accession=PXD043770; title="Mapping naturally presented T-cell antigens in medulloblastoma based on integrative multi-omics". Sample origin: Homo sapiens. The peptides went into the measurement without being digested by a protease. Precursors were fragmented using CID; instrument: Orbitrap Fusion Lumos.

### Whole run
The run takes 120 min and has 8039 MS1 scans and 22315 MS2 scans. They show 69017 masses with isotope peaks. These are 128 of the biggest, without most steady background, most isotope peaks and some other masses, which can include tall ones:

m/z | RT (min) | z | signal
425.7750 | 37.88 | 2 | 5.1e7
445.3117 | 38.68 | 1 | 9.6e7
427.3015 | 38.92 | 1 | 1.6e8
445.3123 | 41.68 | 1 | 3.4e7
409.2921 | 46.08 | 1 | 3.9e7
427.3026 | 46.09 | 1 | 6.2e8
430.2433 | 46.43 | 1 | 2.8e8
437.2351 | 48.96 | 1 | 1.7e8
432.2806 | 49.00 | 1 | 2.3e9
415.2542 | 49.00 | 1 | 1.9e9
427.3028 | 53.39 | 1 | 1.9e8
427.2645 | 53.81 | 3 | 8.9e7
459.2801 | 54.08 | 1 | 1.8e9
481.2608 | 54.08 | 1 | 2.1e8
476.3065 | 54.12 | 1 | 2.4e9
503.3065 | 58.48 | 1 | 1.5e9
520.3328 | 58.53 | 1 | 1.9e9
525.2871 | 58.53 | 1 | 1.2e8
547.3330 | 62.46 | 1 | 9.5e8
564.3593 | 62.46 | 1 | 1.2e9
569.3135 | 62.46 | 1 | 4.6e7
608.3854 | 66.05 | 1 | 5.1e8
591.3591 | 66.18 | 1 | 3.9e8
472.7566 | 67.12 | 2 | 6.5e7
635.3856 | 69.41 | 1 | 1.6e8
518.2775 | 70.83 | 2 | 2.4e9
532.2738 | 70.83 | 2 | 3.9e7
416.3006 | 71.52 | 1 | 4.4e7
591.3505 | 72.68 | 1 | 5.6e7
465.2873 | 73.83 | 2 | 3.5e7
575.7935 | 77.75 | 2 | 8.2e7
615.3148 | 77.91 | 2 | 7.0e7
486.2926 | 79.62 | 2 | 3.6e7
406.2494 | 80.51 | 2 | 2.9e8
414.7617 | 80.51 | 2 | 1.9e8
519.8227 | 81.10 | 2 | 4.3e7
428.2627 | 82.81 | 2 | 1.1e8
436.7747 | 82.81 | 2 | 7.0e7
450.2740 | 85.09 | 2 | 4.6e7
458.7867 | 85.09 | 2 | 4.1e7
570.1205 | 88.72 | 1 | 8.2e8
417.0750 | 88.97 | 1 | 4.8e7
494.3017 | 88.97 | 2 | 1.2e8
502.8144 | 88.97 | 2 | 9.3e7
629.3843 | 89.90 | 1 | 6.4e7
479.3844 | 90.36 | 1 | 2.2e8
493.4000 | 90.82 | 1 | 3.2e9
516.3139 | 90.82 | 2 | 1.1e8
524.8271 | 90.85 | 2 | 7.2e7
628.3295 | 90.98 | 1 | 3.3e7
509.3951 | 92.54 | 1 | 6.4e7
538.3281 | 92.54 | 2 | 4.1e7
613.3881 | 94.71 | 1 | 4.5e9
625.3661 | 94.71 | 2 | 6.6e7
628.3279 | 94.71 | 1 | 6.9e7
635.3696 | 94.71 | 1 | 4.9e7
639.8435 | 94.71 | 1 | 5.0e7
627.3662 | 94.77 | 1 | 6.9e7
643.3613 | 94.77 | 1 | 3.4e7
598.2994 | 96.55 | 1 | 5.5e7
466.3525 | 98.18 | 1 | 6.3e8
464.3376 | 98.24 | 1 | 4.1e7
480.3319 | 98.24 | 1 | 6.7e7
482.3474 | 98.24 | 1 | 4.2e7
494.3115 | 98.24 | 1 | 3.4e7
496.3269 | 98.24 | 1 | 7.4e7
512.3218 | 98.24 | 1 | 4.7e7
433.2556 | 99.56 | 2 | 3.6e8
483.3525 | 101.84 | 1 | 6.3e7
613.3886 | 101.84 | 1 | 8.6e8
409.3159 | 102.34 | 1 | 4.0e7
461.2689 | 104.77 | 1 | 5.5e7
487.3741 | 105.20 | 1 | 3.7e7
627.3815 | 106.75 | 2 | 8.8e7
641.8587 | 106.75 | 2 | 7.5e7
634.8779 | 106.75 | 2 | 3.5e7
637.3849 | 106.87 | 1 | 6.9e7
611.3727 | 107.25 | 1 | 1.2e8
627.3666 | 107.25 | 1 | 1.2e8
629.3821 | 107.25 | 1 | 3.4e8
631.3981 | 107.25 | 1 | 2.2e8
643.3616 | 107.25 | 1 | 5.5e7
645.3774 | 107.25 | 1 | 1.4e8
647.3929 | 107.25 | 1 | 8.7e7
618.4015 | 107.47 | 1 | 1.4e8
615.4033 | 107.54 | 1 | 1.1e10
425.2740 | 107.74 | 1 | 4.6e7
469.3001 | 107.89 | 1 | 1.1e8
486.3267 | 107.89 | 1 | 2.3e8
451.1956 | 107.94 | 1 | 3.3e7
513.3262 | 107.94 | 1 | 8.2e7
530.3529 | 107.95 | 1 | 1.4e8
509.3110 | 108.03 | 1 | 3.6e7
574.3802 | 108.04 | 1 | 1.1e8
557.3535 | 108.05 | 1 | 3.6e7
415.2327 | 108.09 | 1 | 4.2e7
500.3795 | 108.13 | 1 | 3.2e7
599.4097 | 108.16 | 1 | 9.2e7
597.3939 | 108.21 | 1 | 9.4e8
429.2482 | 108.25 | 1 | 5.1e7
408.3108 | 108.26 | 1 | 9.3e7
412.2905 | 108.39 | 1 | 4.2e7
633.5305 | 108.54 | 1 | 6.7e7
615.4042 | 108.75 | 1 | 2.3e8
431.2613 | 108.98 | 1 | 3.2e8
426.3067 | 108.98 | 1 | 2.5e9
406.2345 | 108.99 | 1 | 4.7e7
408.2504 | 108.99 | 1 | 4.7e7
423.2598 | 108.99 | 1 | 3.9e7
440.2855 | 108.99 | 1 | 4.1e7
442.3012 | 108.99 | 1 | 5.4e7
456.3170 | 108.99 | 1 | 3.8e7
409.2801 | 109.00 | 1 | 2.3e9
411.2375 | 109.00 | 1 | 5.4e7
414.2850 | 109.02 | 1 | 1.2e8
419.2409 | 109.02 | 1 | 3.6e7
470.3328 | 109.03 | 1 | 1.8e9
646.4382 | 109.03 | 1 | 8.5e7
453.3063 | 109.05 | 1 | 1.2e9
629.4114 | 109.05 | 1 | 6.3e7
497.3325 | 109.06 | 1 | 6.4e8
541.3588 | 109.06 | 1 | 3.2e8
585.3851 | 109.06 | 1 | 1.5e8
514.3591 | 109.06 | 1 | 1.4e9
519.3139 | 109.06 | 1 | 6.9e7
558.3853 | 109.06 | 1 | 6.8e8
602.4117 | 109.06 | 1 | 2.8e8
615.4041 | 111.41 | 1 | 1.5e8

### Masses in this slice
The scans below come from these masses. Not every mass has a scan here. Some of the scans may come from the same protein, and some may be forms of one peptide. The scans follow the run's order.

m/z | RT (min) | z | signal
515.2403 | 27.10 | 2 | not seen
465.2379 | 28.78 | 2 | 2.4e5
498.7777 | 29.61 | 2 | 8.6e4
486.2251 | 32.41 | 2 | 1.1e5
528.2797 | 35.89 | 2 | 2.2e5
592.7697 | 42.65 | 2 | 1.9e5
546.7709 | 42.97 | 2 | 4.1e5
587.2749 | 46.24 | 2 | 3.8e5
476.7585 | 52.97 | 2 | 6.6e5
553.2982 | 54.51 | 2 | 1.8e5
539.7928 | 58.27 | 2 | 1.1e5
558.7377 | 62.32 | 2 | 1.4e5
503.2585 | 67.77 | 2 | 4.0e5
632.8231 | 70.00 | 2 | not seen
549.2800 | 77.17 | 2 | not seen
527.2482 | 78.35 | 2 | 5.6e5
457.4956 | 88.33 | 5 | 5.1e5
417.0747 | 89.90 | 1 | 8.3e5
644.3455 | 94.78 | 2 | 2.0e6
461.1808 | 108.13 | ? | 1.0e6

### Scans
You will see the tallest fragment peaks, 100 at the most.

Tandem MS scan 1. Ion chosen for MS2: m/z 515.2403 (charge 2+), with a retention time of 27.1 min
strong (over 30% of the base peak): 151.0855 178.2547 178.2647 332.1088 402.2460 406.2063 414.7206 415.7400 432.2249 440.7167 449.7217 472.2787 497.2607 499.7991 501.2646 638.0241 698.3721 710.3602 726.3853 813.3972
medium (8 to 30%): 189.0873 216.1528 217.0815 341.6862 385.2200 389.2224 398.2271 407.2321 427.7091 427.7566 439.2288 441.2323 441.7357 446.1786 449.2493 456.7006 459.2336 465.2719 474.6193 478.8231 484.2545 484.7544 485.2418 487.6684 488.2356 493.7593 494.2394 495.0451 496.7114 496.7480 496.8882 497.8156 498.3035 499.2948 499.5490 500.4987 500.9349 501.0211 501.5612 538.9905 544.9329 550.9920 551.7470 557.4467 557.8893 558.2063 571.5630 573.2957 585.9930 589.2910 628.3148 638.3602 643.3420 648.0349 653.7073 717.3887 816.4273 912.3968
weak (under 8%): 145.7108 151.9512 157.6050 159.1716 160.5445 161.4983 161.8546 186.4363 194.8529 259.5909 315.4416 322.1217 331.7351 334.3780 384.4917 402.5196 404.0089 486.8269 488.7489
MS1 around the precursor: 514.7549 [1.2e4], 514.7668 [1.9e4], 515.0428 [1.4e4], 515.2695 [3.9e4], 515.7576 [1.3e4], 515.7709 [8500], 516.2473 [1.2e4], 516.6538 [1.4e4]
Putative peptide: SEDPEPKEV
ID confidence: very strong
Close rivals: none
Fragment matches: a2 189.09; b2 217.08; b3 332.11; b8²⁺ 456.70; y4 472.28; b5 558.21; y6 698.37; y7 813.40; b8 912.40

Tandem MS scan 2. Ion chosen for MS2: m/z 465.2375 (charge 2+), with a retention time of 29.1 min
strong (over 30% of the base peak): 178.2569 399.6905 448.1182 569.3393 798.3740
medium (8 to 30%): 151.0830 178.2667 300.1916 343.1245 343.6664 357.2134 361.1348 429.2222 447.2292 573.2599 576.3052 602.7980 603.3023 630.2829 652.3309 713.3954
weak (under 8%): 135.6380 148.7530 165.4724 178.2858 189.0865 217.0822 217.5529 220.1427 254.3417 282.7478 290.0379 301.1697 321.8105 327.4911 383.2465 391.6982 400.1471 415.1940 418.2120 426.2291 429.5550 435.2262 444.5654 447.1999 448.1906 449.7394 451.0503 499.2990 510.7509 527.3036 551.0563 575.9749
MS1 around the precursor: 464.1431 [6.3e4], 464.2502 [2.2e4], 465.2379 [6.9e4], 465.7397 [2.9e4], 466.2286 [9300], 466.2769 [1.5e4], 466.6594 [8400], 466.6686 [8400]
Putative peptide: SEERAGAPL
ID confidence: moderate
Close rivals: SEERAGPAL (very weak); SERAEQPL (very weak)
Fragment matches, assuming the first: a2 189.09; b2 217.08; y3 300.19; y4 357.21; b8²⁺ 399.69; internal EER 415.19; b5 573.26; b6 630.28; y7 713.40; b8 798.37

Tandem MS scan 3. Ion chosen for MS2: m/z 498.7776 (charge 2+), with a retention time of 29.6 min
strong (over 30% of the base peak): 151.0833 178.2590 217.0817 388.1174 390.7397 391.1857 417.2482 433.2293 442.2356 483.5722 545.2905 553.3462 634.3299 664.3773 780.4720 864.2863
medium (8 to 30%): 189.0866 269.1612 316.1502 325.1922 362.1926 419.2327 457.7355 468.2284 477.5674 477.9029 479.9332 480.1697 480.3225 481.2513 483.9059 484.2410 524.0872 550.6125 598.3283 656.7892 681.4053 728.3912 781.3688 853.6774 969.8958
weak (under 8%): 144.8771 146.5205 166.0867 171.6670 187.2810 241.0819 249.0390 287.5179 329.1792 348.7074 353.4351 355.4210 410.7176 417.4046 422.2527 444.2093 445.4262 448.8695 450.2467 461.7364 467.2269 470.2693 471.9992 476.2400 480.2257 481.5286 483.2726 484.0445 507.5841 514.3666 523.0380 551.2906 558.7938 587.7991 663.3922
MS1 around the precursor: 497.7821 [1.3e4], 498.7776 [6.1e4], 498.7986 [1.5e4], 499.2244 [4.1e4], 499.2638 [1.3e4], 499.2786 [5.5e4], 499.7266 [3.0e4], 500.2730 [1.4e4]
Putative peptide: SEVQGKVHL
ID confidence: very strong
Close rivals: none
Fragment matches: a2 189.09; b2 217.08; y2 269.16; b3 316.15; y7²⁺ 390.74; internal GKVH 422.25; b8²⁺ 433.23; b4 444.21; y5 553.35; y6-NH3 664.38; y6 681.41; b7 728.39; y7 780.47

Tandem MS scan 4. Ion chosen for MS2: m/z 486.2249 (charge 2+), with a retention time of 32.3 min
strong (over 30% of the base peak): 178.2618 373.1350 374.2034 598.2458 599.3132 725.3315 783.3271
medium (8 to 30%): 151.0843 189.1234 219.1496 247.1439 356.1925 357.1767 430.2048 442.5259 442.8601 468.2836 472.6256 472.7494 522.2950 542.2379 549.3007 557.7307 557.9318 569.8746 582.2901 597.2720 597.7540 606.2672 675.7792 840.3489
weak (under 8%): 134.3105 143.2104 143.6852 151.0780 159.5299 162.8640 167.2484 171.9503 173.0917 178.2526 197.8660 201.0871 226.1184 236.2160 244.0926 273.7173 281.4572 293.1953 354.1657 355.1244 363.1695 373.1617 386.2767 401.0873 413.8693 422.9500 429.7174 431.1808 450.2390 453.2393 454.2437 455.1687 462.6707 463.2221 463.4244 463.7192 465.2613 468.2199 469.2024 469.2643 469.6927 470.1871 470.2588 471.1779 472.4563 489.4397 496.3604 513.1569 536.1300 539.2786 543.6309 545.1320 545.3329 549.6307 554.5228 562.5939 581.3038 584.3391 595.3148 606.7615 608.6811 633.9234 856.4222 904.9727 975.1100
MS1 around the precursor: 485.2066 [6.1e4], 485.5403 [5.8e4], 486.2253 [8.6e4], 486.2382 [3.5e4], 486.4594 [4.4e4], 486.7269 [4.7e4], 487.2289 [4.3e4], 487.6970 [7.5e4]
Putative peptide: AEGDPQGQGL
ID confidence: very strong
Close rivals: none
Fragment matches: a2 173.09; y2 189.12; b2 201.09; internal PQ 226.12; b4-H2O 355.12; y4-H2O 356.19; y4-NH3 357.18; b4 373.14; y4 374.20; internal PQGQG 468.22; b5 470.19; y6-NH3 582.29; b6 598.25; y6 599.31; b8 783.33; b9 840.35

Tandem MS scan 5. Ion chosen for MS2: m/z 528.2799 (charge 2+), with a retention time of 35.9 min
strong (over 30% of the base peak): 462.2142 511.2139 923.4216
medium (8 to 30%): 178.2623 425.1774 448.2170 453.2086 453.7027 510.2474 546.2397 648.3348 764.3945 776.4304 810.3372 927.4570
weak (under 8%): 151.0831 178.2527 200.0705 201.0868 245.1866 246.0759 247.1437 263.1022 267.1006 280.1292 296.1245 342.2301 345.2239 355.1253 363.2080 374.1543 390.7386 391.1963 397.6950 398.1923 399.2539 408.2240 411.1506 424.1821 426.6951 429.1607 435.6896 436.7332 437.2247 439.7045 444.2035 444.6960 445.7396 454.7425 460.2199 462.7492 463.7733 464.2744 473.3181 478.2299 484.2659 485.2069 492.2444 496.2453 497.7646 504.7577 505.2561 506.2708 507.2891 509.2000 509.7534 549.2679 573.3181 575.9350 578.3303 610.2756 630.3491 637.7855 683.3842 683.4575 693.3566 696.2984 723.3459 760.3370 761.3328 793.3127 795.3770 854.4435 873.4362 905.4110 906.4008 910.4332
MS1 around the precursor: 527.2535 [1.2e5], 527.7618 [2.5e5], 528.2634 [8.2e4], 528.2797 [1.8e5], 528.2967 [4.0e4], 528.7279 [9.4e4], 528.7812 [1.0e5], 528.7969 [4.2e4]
Putative peptide: KYADAVKNF
ID confidence: very strong
Close rivals: none
Fragment matches: y2-NH3 263.10; y2 280.13; y3-NH3 391.20; y3 408.22; b8-H2O²⁺ 436.73; b8-NH3²⁺ 437.22; b8²⁺ 445.74; b4-H2O 460.22; b4 478.23; y4 507.29; b5 549.27; y5 578.33; b6 648.33; y6 693.36; y7 764.39; b7 776.43; y8-NH3 910.43; y8 927.46
Probable co-eluting peptide: AESHPSSNLL (2+), giving b2 201.09; y2 245.19; b4 425.18; y6 630.35; b7 696.30; b8 810.34; b9 923.42

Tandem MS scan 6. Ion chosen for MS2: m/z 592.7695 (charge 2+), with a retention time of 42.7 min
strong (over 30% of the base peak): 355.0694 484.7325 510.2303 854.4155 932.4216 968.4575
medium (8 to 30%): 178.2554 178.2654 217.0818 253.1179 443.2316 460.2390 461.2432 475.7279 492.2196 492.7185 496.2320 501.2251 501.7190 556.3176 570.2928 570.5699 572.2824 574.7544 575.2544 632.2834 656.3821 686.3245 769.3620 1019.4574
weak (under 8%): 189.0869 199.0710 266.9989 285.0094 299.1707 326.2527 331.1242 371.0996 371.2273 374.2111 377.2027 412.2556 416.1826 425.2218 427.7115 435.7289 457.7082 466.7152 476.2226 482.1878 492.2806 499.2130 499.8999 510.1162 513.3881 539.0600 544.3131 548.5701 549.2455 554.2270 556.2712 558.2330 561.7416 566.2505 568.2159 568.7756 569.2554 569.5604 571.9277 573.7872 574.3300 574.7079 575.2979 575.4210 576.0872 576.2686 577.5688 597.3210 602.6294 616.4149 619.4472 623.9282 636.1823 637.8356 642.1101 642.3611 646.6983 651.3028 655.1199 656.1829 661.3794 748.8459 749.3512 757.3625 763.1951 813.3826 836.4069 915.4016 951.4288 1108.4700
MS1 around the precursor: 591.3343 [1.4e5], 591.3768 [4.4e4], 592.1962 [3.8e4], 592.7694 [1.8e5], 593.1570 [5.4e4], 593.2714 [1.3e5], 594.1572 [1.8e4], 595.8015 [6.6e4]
Putative peptide: SENPANRYSF
ID confidence: very strong
Close rivals: none
Fragment matches: a2 189.09; b2-H2O 199.07; b2 217.08; y2 253.12; b3 331.12; y3 416.18; y7²⁺ 427.71; b8-H2O²⁺ 457.71; b8²⁺ 466.72; y8-H2O²⁺ 475.73; y8-NH3²⁺ 476.22; b5-NH3 482.19; y8²⁺ 484.73; b5 499.21; b9-H2O²⁺ 501.23; b9-NH3²⁺ 501.72; b9²⁺ 510.23; y4 572.28; y5 686.32; y6 757.36; b7 769.36; y7-H2O 836.41; y7 854.42; b8-NH3 915.40; b8 932.42; y8-NH3 951.43; y8 968.46; b9 1019.46

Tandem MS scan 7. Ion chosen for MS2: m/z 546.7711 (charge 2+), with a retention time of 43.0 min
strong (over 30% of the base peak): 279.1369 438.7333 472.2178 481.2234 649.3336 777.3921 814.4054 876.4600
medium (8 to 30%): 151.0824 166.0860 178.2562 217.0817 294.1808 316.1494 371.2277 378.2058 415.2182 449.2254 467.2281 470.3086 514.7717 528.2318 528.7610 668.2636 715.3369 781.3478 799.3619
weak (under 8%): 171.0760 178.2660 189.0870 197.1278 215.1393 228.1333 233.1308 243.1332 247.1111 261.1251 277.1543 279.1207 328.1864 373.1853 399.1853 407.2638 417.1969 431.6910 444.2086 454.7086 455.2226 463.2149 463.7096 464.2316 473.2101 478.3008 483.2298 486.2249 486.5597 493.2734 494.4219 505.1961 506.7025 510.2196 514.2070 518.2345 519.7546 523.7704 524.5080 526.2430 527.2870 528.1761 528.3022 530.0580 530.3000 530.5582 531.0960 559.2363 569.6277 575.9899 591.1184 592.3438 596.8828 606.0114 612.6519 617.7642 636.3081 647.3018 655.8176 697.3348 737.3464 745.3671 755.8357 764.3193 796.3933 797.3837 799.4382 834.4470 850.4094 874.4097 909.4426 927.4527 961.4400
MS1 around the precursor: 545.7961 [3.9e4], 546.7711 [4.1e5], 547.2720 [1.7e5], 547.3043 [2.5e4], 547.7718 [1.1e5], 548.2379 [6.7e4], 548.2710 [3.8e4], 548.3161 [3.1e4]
Putative peptide: SEVQDRVM[Oxidation]L
ID confidence: very strong
Close rivals: none
Fragment matches: a2 189.09; y2-CH4SO 215.14; b2 217.08; internal VQ 228.13; internal VM[Oxidation] 247.11; y2-H2O 261.13; y2 279.14; b3 316.15; y3 378.21; y7²⁺ 438.73; b4 444.21; y4-CH4SO 470.31; b8-H2O²⁺ 472.22; b8²⁺ 481.22; prec-CH4SO²⁺ 514.77; b5 559.24; y5 649.33; b6 715.34; y6 777.39; b7-H2O 796.39; b7-NH3 797.38; b7 814.41; y7 876.46; b8 961.44

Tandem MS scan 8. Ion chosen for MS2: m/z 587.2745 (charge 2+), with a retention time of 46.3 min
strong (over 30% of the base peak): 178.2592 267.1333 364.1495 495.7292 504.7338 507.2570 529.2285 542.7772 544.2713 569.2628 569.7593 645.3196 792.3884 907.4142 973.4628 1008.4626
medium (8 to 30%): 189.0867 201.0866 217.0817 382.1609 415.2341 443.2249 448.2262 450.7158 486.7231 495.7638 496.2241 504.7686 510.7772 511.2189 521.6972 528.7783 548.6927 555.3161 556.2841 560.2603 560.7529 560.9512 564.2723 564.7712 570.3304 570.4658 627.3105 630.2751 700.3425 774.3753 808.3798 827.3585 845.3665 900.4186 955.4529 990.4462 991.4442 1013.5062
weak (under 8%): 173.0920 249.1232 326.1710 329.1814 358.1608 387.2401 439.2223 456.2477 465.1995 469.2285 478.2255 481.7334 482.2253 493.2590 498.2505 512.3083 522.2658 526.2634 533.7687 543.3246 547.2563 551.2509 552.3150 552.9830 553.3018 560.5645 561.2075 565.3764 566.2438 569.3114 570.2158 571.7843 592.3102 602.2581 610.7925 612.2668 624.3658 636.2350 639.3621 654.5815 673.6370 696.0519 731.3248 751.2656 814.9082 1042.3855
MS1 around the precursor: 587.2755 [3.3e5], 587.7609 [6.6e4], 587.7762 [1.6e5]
Putative peptide: AEKNTTFDTF
ID confidence: very strong
Close rivals: none
Fragment matches: a2 173.09; internal DT-CO 189.09; b2 201.09; internal DT 217.08; y2-H2O 249.12; y2 267.13; b3 329.18; y3-H2O 364.15; y3 382.16; b4 443.22; internal TTFD 465.20; y8-H2O²⁺ 478.23; b9-H2O²⁺ 495.73; b9-NH3²⁺ 496.22; b9²⁺ 504.73; y4-H2O 511.22; b5-H2O 526.26; y4 529.23; b5 544.27; y5-H2O 612.27; b6-H2O 627.31; y5 630.28; b6 645.32; y6 731.32; b7-H2O 774.38; b7 792.39; y7-H2O 827.36; y7 845.37; b8 907.41; y8-H2O 955.45; y8 973.46; b9-H2O 990.45; b9-NH3 991.44; b9 1008.46

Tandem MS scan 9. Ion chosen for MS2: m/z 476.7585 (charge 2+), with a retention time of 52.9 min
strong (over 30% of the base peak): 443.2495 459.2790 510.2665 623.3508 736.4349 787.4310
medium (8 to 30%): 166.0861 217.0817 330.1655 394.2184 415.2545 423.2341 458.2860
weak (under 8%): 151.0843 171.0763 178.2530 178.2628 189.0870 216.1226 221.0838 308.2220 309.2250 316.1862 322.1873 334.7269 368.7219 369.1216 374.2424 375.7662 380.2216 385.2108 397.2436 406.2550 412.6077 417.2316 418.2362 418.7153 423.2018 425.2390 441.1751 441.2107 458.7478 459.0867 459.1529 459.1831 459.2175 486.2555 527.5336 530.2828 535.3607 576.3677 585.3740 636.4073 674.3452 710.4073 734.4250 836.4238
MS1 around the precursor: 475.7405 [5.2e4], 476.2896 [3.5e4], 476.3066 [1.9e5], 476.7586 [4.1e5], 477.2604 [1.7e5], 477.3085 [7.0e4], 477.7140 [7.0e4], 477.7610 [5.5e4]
Putative peptide: SELISTRF
ID confidence: very strong
Close rivals: none
Fragment matches: y1 166.09; a2 189.09; b2 217.08; y2 322.19; b3 330.17; y6²⁺ 368.72; b7-H2O²⁺ 385.21; b7²⁺ 394.22; a4 415.25; y3 423.23; b4-H2O 425.24; b4 443.25; y4 510.27; b5 530.28; y5 623.35; y6 736.43; b7 787.43

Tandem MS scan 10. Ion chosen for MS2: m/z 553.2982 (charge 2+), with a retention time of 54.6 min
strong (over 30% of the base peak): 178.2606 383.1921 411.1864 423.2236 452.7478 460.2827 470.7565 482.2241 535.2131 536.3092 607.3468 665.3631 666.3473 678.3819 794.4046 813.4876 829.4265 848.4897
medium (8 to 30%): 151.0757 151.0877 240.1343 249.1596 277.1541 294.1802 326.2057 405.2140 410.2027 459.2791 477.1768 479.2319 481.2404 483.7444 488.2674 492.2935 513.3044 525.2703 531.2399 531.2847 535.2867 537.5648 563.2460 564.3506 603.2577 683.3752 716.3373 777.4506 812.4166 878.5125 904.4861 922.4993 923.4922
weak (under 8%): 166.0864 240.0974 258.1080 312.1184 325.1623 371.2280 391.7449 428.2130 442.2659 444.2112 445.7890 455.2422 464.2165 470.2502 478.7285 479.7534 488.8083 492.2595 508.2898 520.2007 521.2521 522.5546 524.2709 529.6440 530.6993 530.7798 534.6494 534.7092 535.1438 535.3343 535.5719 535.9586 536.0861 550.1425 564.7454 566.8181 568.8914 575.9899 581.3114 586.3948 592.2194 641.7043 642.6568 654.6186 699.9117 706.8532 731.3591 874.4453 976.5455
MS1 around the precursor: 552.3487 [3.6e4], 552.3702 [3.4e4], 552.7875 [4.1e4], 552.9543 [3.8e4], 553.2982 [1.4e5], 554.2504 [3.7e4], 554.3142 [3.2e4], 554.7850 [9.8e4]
Putative peptide: QEAVAAIEKF
ID confidence: very strong
Close rivals: none
Fragment matches: y1 166.09; b2-H2O 240.10; b2 258.11; y2-NH3 277.15; y2 294.18; b3-NH3 312.12; internal IEK 371.23; y3-H2O 405.21; b4-H2O 410.20; b4-NH3 411.19; y3 423.22; b4 428.21; internal AIEK 442.27; b9²⁺ 470.76; b5-H2O 481.24; b5-NH3 482.22; y4 536.31; y5 607.35; b7-H2O 665.36; b7-NH3 666.35; y6 678.38; b7 683.38; y7 777.45; b8-H2O 794.40; b8 812.42; y8 848.49; b9-H2O 922.50; b9-NH3 923.49

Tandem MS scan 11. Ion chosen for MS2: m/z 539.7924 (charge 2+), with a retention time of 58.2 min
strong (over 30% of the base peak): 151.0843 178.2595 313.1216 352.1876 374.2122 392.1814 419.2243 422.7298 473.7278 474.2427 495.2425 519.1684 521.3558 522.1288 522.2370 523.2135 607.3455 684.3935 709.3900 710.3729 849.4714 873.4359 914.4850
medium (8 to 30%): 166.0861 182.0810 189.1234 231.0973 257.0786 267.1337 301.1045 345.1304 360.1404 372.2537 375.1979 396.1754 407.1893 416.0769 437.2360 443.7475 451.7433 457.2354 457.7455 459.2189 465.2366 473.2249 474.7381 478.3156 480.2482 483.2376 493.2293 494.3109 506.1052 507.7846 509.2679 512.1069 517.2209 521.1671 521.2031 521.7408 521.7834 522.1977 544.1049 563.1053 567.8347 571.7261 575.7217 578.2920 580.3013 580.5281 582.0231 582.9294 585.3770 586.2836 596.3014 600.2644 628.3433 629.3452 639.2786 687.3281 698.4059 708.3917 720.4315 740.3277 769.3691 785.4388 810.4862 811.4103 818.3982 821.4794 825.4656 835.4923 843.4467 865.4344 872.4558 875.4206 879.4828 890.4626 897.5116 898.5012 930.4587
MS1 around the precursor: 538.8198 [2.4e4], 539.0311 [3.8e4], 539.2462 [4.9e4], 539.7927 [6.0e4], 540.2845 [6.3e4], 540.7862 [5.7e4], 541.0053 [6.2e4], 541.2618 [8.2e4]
Putative peptide: QEIKDIYGL
ID confidence: very strong
Close rivals: none
Fragment matches: y2 189.12; y3 352.19; b8-H2O²⁺ 465.24; b8²⁺ 474.24; y5 580.30; b5-H2O 596.30; y6 708.39; b6-H2O 709.39; b6-NH3 710.37; y7 821.48; b7-H2O 872.46; b7-NH3 873.44; b7 890.46; b8-NH3 930.46
Probable co-eluting peptide: TEEILEKAF (2+), giving y1 166.09; b2 231.10; b3 360.14; b4 473.22; y5 607.35; y6 720.43; b7 843.45; y7 849.47; b8 914.49

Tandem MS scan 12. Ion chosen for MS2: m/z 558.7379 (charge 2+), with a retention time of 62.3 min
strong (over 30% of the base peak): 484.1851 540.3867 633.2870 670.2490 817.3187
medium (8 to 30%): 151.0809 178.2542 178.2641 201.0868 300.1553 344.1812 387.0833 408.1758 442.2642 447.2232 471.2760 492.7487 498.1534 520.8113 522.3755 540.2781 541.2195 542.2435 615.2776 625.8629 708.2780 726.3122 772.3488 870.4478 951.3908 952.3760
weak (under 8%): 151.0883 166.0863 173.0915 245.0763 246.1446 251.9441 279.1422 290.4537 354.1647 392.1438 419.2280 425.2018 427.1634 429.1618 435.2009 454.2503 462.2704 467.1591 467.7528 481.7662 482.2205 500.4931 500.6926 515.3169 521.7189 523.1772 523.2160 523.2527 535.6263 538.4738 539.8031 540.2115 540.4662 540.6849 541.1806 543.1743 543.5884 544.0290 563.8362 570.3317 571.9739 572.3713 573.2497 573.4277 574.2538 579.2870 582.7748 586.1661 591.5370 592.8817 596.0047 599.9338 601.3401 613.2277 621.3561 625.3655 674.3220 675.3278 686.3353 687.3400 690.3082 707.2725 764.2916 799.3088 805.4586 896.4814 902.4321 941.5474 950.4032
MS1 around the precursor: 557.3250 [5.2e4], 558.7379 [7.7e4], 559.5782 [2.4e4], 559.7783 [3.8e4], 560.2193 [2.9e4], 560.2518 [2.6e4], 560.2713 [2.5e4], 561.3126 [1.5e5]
Putative peptide: AEVFGEGNM[Oxidation]F
ID confidence: very strong
Close rivals: none
Fragment matches: y1 166.09; a2 173.09; b2 201.09; b3 300.16; a4 419.23; y3 427.16; b4 447.22; y4-NH3 467.16; y4 484.19; y5 613.23; b6-H2O 615.28; b6 633.29; y6 670.25; b7 690.31; y7-H2O 799.31; y7 817.32; b9 951.39

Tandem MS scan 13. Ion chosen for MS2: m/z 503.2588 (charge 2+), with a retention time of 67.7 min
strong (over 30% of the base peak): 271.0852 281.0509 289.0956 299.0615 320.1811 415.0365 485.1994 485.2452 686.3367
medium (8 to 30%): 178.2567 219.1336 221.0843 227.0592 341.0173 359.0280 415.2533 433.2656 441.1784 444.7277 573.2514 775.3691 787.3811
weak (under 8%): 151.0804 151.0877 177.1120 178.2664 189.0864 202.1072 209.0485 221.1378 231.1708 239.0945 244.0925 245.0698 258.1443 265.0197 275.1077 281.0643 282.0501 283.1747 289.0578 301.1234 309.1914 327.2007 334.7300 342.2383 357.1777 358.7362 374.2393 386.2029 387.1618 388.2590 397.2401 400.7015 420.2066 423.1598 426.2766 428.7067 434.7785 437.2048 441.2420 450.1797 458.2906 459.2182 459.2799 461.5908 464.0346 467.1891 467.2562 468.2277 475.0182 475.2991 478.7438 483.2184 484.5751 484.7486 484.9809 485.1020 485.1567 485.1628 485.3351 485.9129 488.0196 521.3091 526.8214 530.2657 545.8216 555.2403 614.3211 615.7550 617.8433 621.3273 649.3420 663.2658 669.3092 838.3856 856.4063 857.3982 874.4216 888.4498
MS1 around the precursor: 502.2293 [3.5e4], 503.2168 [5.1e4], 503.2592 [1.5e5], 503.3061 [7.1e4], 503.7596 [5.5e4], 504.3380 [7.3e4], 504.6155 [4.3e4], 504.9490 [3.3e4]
Putative peptide: NEISEITSI
ID confidence: very strong
Close rivals: none
Fragment matches: y2 219.13; b2 244.09; y3 320.18; b3 357.18; y4-H2O 415.25; y4 433.27; b5-H2O 555.24; b5 573.25; y6 649.34; b6-NH3 669.31; b6 686.34; b7 787.38; b8-H2O 856.41; b8-NH3 857.40; b8 874.42

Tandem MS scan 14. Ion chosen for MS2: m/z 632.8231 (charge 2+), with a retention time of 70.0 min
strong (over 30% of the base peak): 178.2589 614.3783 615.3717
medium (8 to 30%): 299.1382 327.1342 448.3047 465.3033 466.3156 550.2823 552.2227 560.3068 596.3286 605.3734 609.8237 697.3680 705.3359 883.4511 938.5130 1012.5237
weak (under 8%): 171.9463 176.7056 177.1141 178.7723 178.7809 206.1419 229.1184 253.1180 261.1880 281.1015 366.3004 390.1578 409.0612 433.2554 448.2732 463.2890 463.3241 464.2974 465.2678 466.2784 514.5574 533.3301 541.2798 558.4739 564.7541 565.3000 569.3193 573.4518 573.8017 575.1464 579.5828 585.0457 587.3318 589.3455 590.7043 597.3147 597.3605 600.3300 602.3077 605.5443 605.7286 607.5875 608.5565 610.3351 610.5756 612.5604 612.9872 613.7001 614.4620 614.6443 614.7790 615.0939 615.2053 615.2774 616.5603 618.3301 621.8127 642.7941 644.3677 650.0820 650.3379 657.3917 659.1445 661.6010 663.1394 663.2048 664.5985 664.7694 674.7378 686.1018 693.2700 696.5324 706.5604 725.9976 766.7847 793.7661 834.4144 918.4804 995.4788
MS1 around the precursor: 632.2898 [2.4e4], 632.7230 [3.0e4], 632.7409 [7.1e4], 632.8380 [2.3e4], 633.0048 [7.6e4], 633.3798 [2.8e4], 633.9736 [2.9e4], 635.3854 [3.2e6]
Putative peptide: YYLQHPPISF
ID confidence: very strong
Close rivals: none
Fragment matches: y2 253.12; a2 299.14; b2 327.13; b9-H2O²⁺ 541.28; b9²⁺ 550.28; y5 560.31; y6 697.37; b5 705.34; y8 938.51; b8 1012.52

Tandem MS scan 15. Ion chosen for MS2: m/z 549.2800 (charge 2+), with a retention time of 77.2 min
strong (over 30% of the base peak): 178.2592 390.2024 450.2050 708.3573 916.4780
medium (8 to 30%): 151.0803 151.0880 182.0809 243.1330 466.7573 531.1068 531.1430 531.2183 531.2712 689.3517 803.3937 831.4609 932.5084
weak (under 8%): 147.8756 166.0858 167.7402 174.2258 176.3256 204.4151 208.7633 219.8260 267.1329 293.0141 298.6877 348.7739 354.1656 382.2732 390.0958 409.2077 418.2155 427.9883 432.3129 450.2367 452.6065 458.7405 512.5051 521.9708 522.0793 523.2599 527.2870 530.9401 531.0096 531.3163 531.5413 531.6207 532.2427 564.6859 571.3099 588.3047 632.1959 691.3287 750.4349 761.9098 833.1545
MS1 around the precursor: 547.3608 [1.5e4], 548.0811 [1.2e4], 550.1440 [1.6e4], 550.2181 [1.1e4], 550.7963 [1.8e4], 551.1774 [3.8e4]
Putative peptide: IEFPTTNLY
ID confidence: very strong
Close rivals: none
Fragment matches: y1 182.08; b2 243.13; b3 390.20; y3 409.21; b5 588.30; b6 689.35; y6-NH3 691.33; y6 708.36; b7 803.39; b8 916.48

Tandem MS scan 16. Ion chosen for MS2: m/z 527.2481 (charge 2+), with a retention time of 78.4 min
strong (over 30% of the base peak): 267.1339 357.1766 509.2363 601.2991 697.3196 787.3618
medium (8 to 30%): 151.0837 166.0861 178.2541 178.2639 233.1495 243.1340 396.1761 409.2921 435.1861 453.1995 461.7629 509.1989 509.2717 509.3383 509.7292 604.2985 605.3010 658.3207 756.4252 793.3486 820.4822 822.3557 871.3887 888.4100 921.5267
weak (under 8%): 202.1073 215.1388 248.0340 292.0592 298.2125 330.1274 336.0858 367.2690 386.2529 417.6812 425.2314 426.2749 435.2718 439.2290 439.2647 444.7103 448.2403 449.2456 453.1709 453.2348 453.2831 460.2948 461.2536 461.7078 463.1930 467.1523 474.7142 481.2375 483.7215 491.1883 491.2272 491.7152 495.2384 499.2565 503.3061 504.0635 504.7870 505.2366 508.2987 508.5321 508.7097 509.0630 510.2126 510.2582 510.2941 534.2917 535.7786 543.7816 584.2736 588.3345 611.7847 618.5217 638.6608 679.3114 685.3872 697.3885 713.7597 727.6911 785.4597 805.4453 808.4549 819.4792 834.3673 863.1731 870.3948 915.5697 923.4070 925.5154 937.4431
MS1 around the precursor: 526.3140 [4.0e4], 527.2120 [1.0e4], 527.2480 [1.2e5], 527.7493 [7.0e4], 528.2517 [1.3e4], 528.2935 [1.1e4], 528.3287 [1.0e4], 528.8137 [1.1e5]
Putative peptide: IENPFGETF
ID confidence: very strong
Close rivals: none
Fragment matches: y1 166.09; a2 215.14; b2 243.13; y2 267.13; b3 357.18; y3 396.18; y4-H2O 435.19; y4 453.20; b5-NH3 584.27; b5 601.30; b6 658.32; y6-H2O 679.31; y6 697.32; b7 787.36; y7-H2O 793.35; b8-H2O 870.39; b8-NH3 871.39; b8 888.41

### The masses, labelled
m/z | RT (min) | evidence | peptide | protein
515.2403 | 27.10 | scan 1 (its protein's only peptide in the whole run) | SEDPEPKEV | PTPRS (rests on one peptide)
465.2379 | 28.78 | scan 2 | SEERAGAPL (uncertain) | TBX2, if the peptide is right
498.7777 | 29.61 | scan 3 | SEVQGKVHL | RASA3 (or a close relative)
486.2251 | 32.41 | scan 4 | AEGDPQGQGL | PREX1
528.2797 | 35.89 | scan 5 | KYADAVKNF | RASA3
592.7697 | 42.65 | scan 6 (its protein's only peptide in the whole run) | SENPANRYSF | MED12 (rests on one peptide)
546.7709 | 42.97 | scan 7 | SEVQDRVM[Oxidation]L | YPEL5
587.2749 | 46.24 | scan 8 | AEKNTTFDTF | DHX8
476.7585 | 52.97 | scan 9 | SELISTRF | YPEL5
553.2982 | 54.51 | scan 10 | QEAVAAIEKF | SDS
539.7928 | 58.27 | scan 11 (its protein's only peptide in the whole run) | QEIKDIYGL | LDAH (rests on one peptide)
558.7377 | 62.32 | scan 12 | AEVFGEGNM[Oxidation]F | USP24
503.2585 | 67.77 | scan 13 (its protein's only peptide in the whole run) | NEISEITSI | KAT5 (rests on one peptide)
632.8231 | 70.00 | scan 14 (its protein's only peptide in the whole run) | YYLQHPPISF | ABR (rests on one peptide)
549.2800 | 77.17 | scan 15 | IEFPTTNLY | USP24
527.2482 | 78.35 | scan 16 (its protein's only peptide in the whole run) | IENPFGETF | LEMD3 (rests on one peptide)
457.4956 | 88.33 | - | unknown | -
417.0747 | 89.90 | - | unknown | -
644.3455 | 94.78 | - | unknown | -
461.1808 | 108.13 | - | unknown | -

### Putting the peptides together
- Scans 3 and 5: 2 peptides of Ras GTPase-activating protein 3 (RASA3, Q14644). These scans cover residues 121-129 and 549-557 of its 834 residues. 1 of the peptides could also come from a close relative.
- Scans 7 and 9: 2 peptides of Protein yippee-like 5 (YPEL5, P62699). These scans cover residues 28-35 and 54-62 of its 121 residues.
- Scans 12 and 15: 2 peptides of Ubiquitin carboxyl-terminal hydrolase 24 (USP24, Q9UPU5). These scans cover residues 121-129 and 256-265 of its 2620 residues.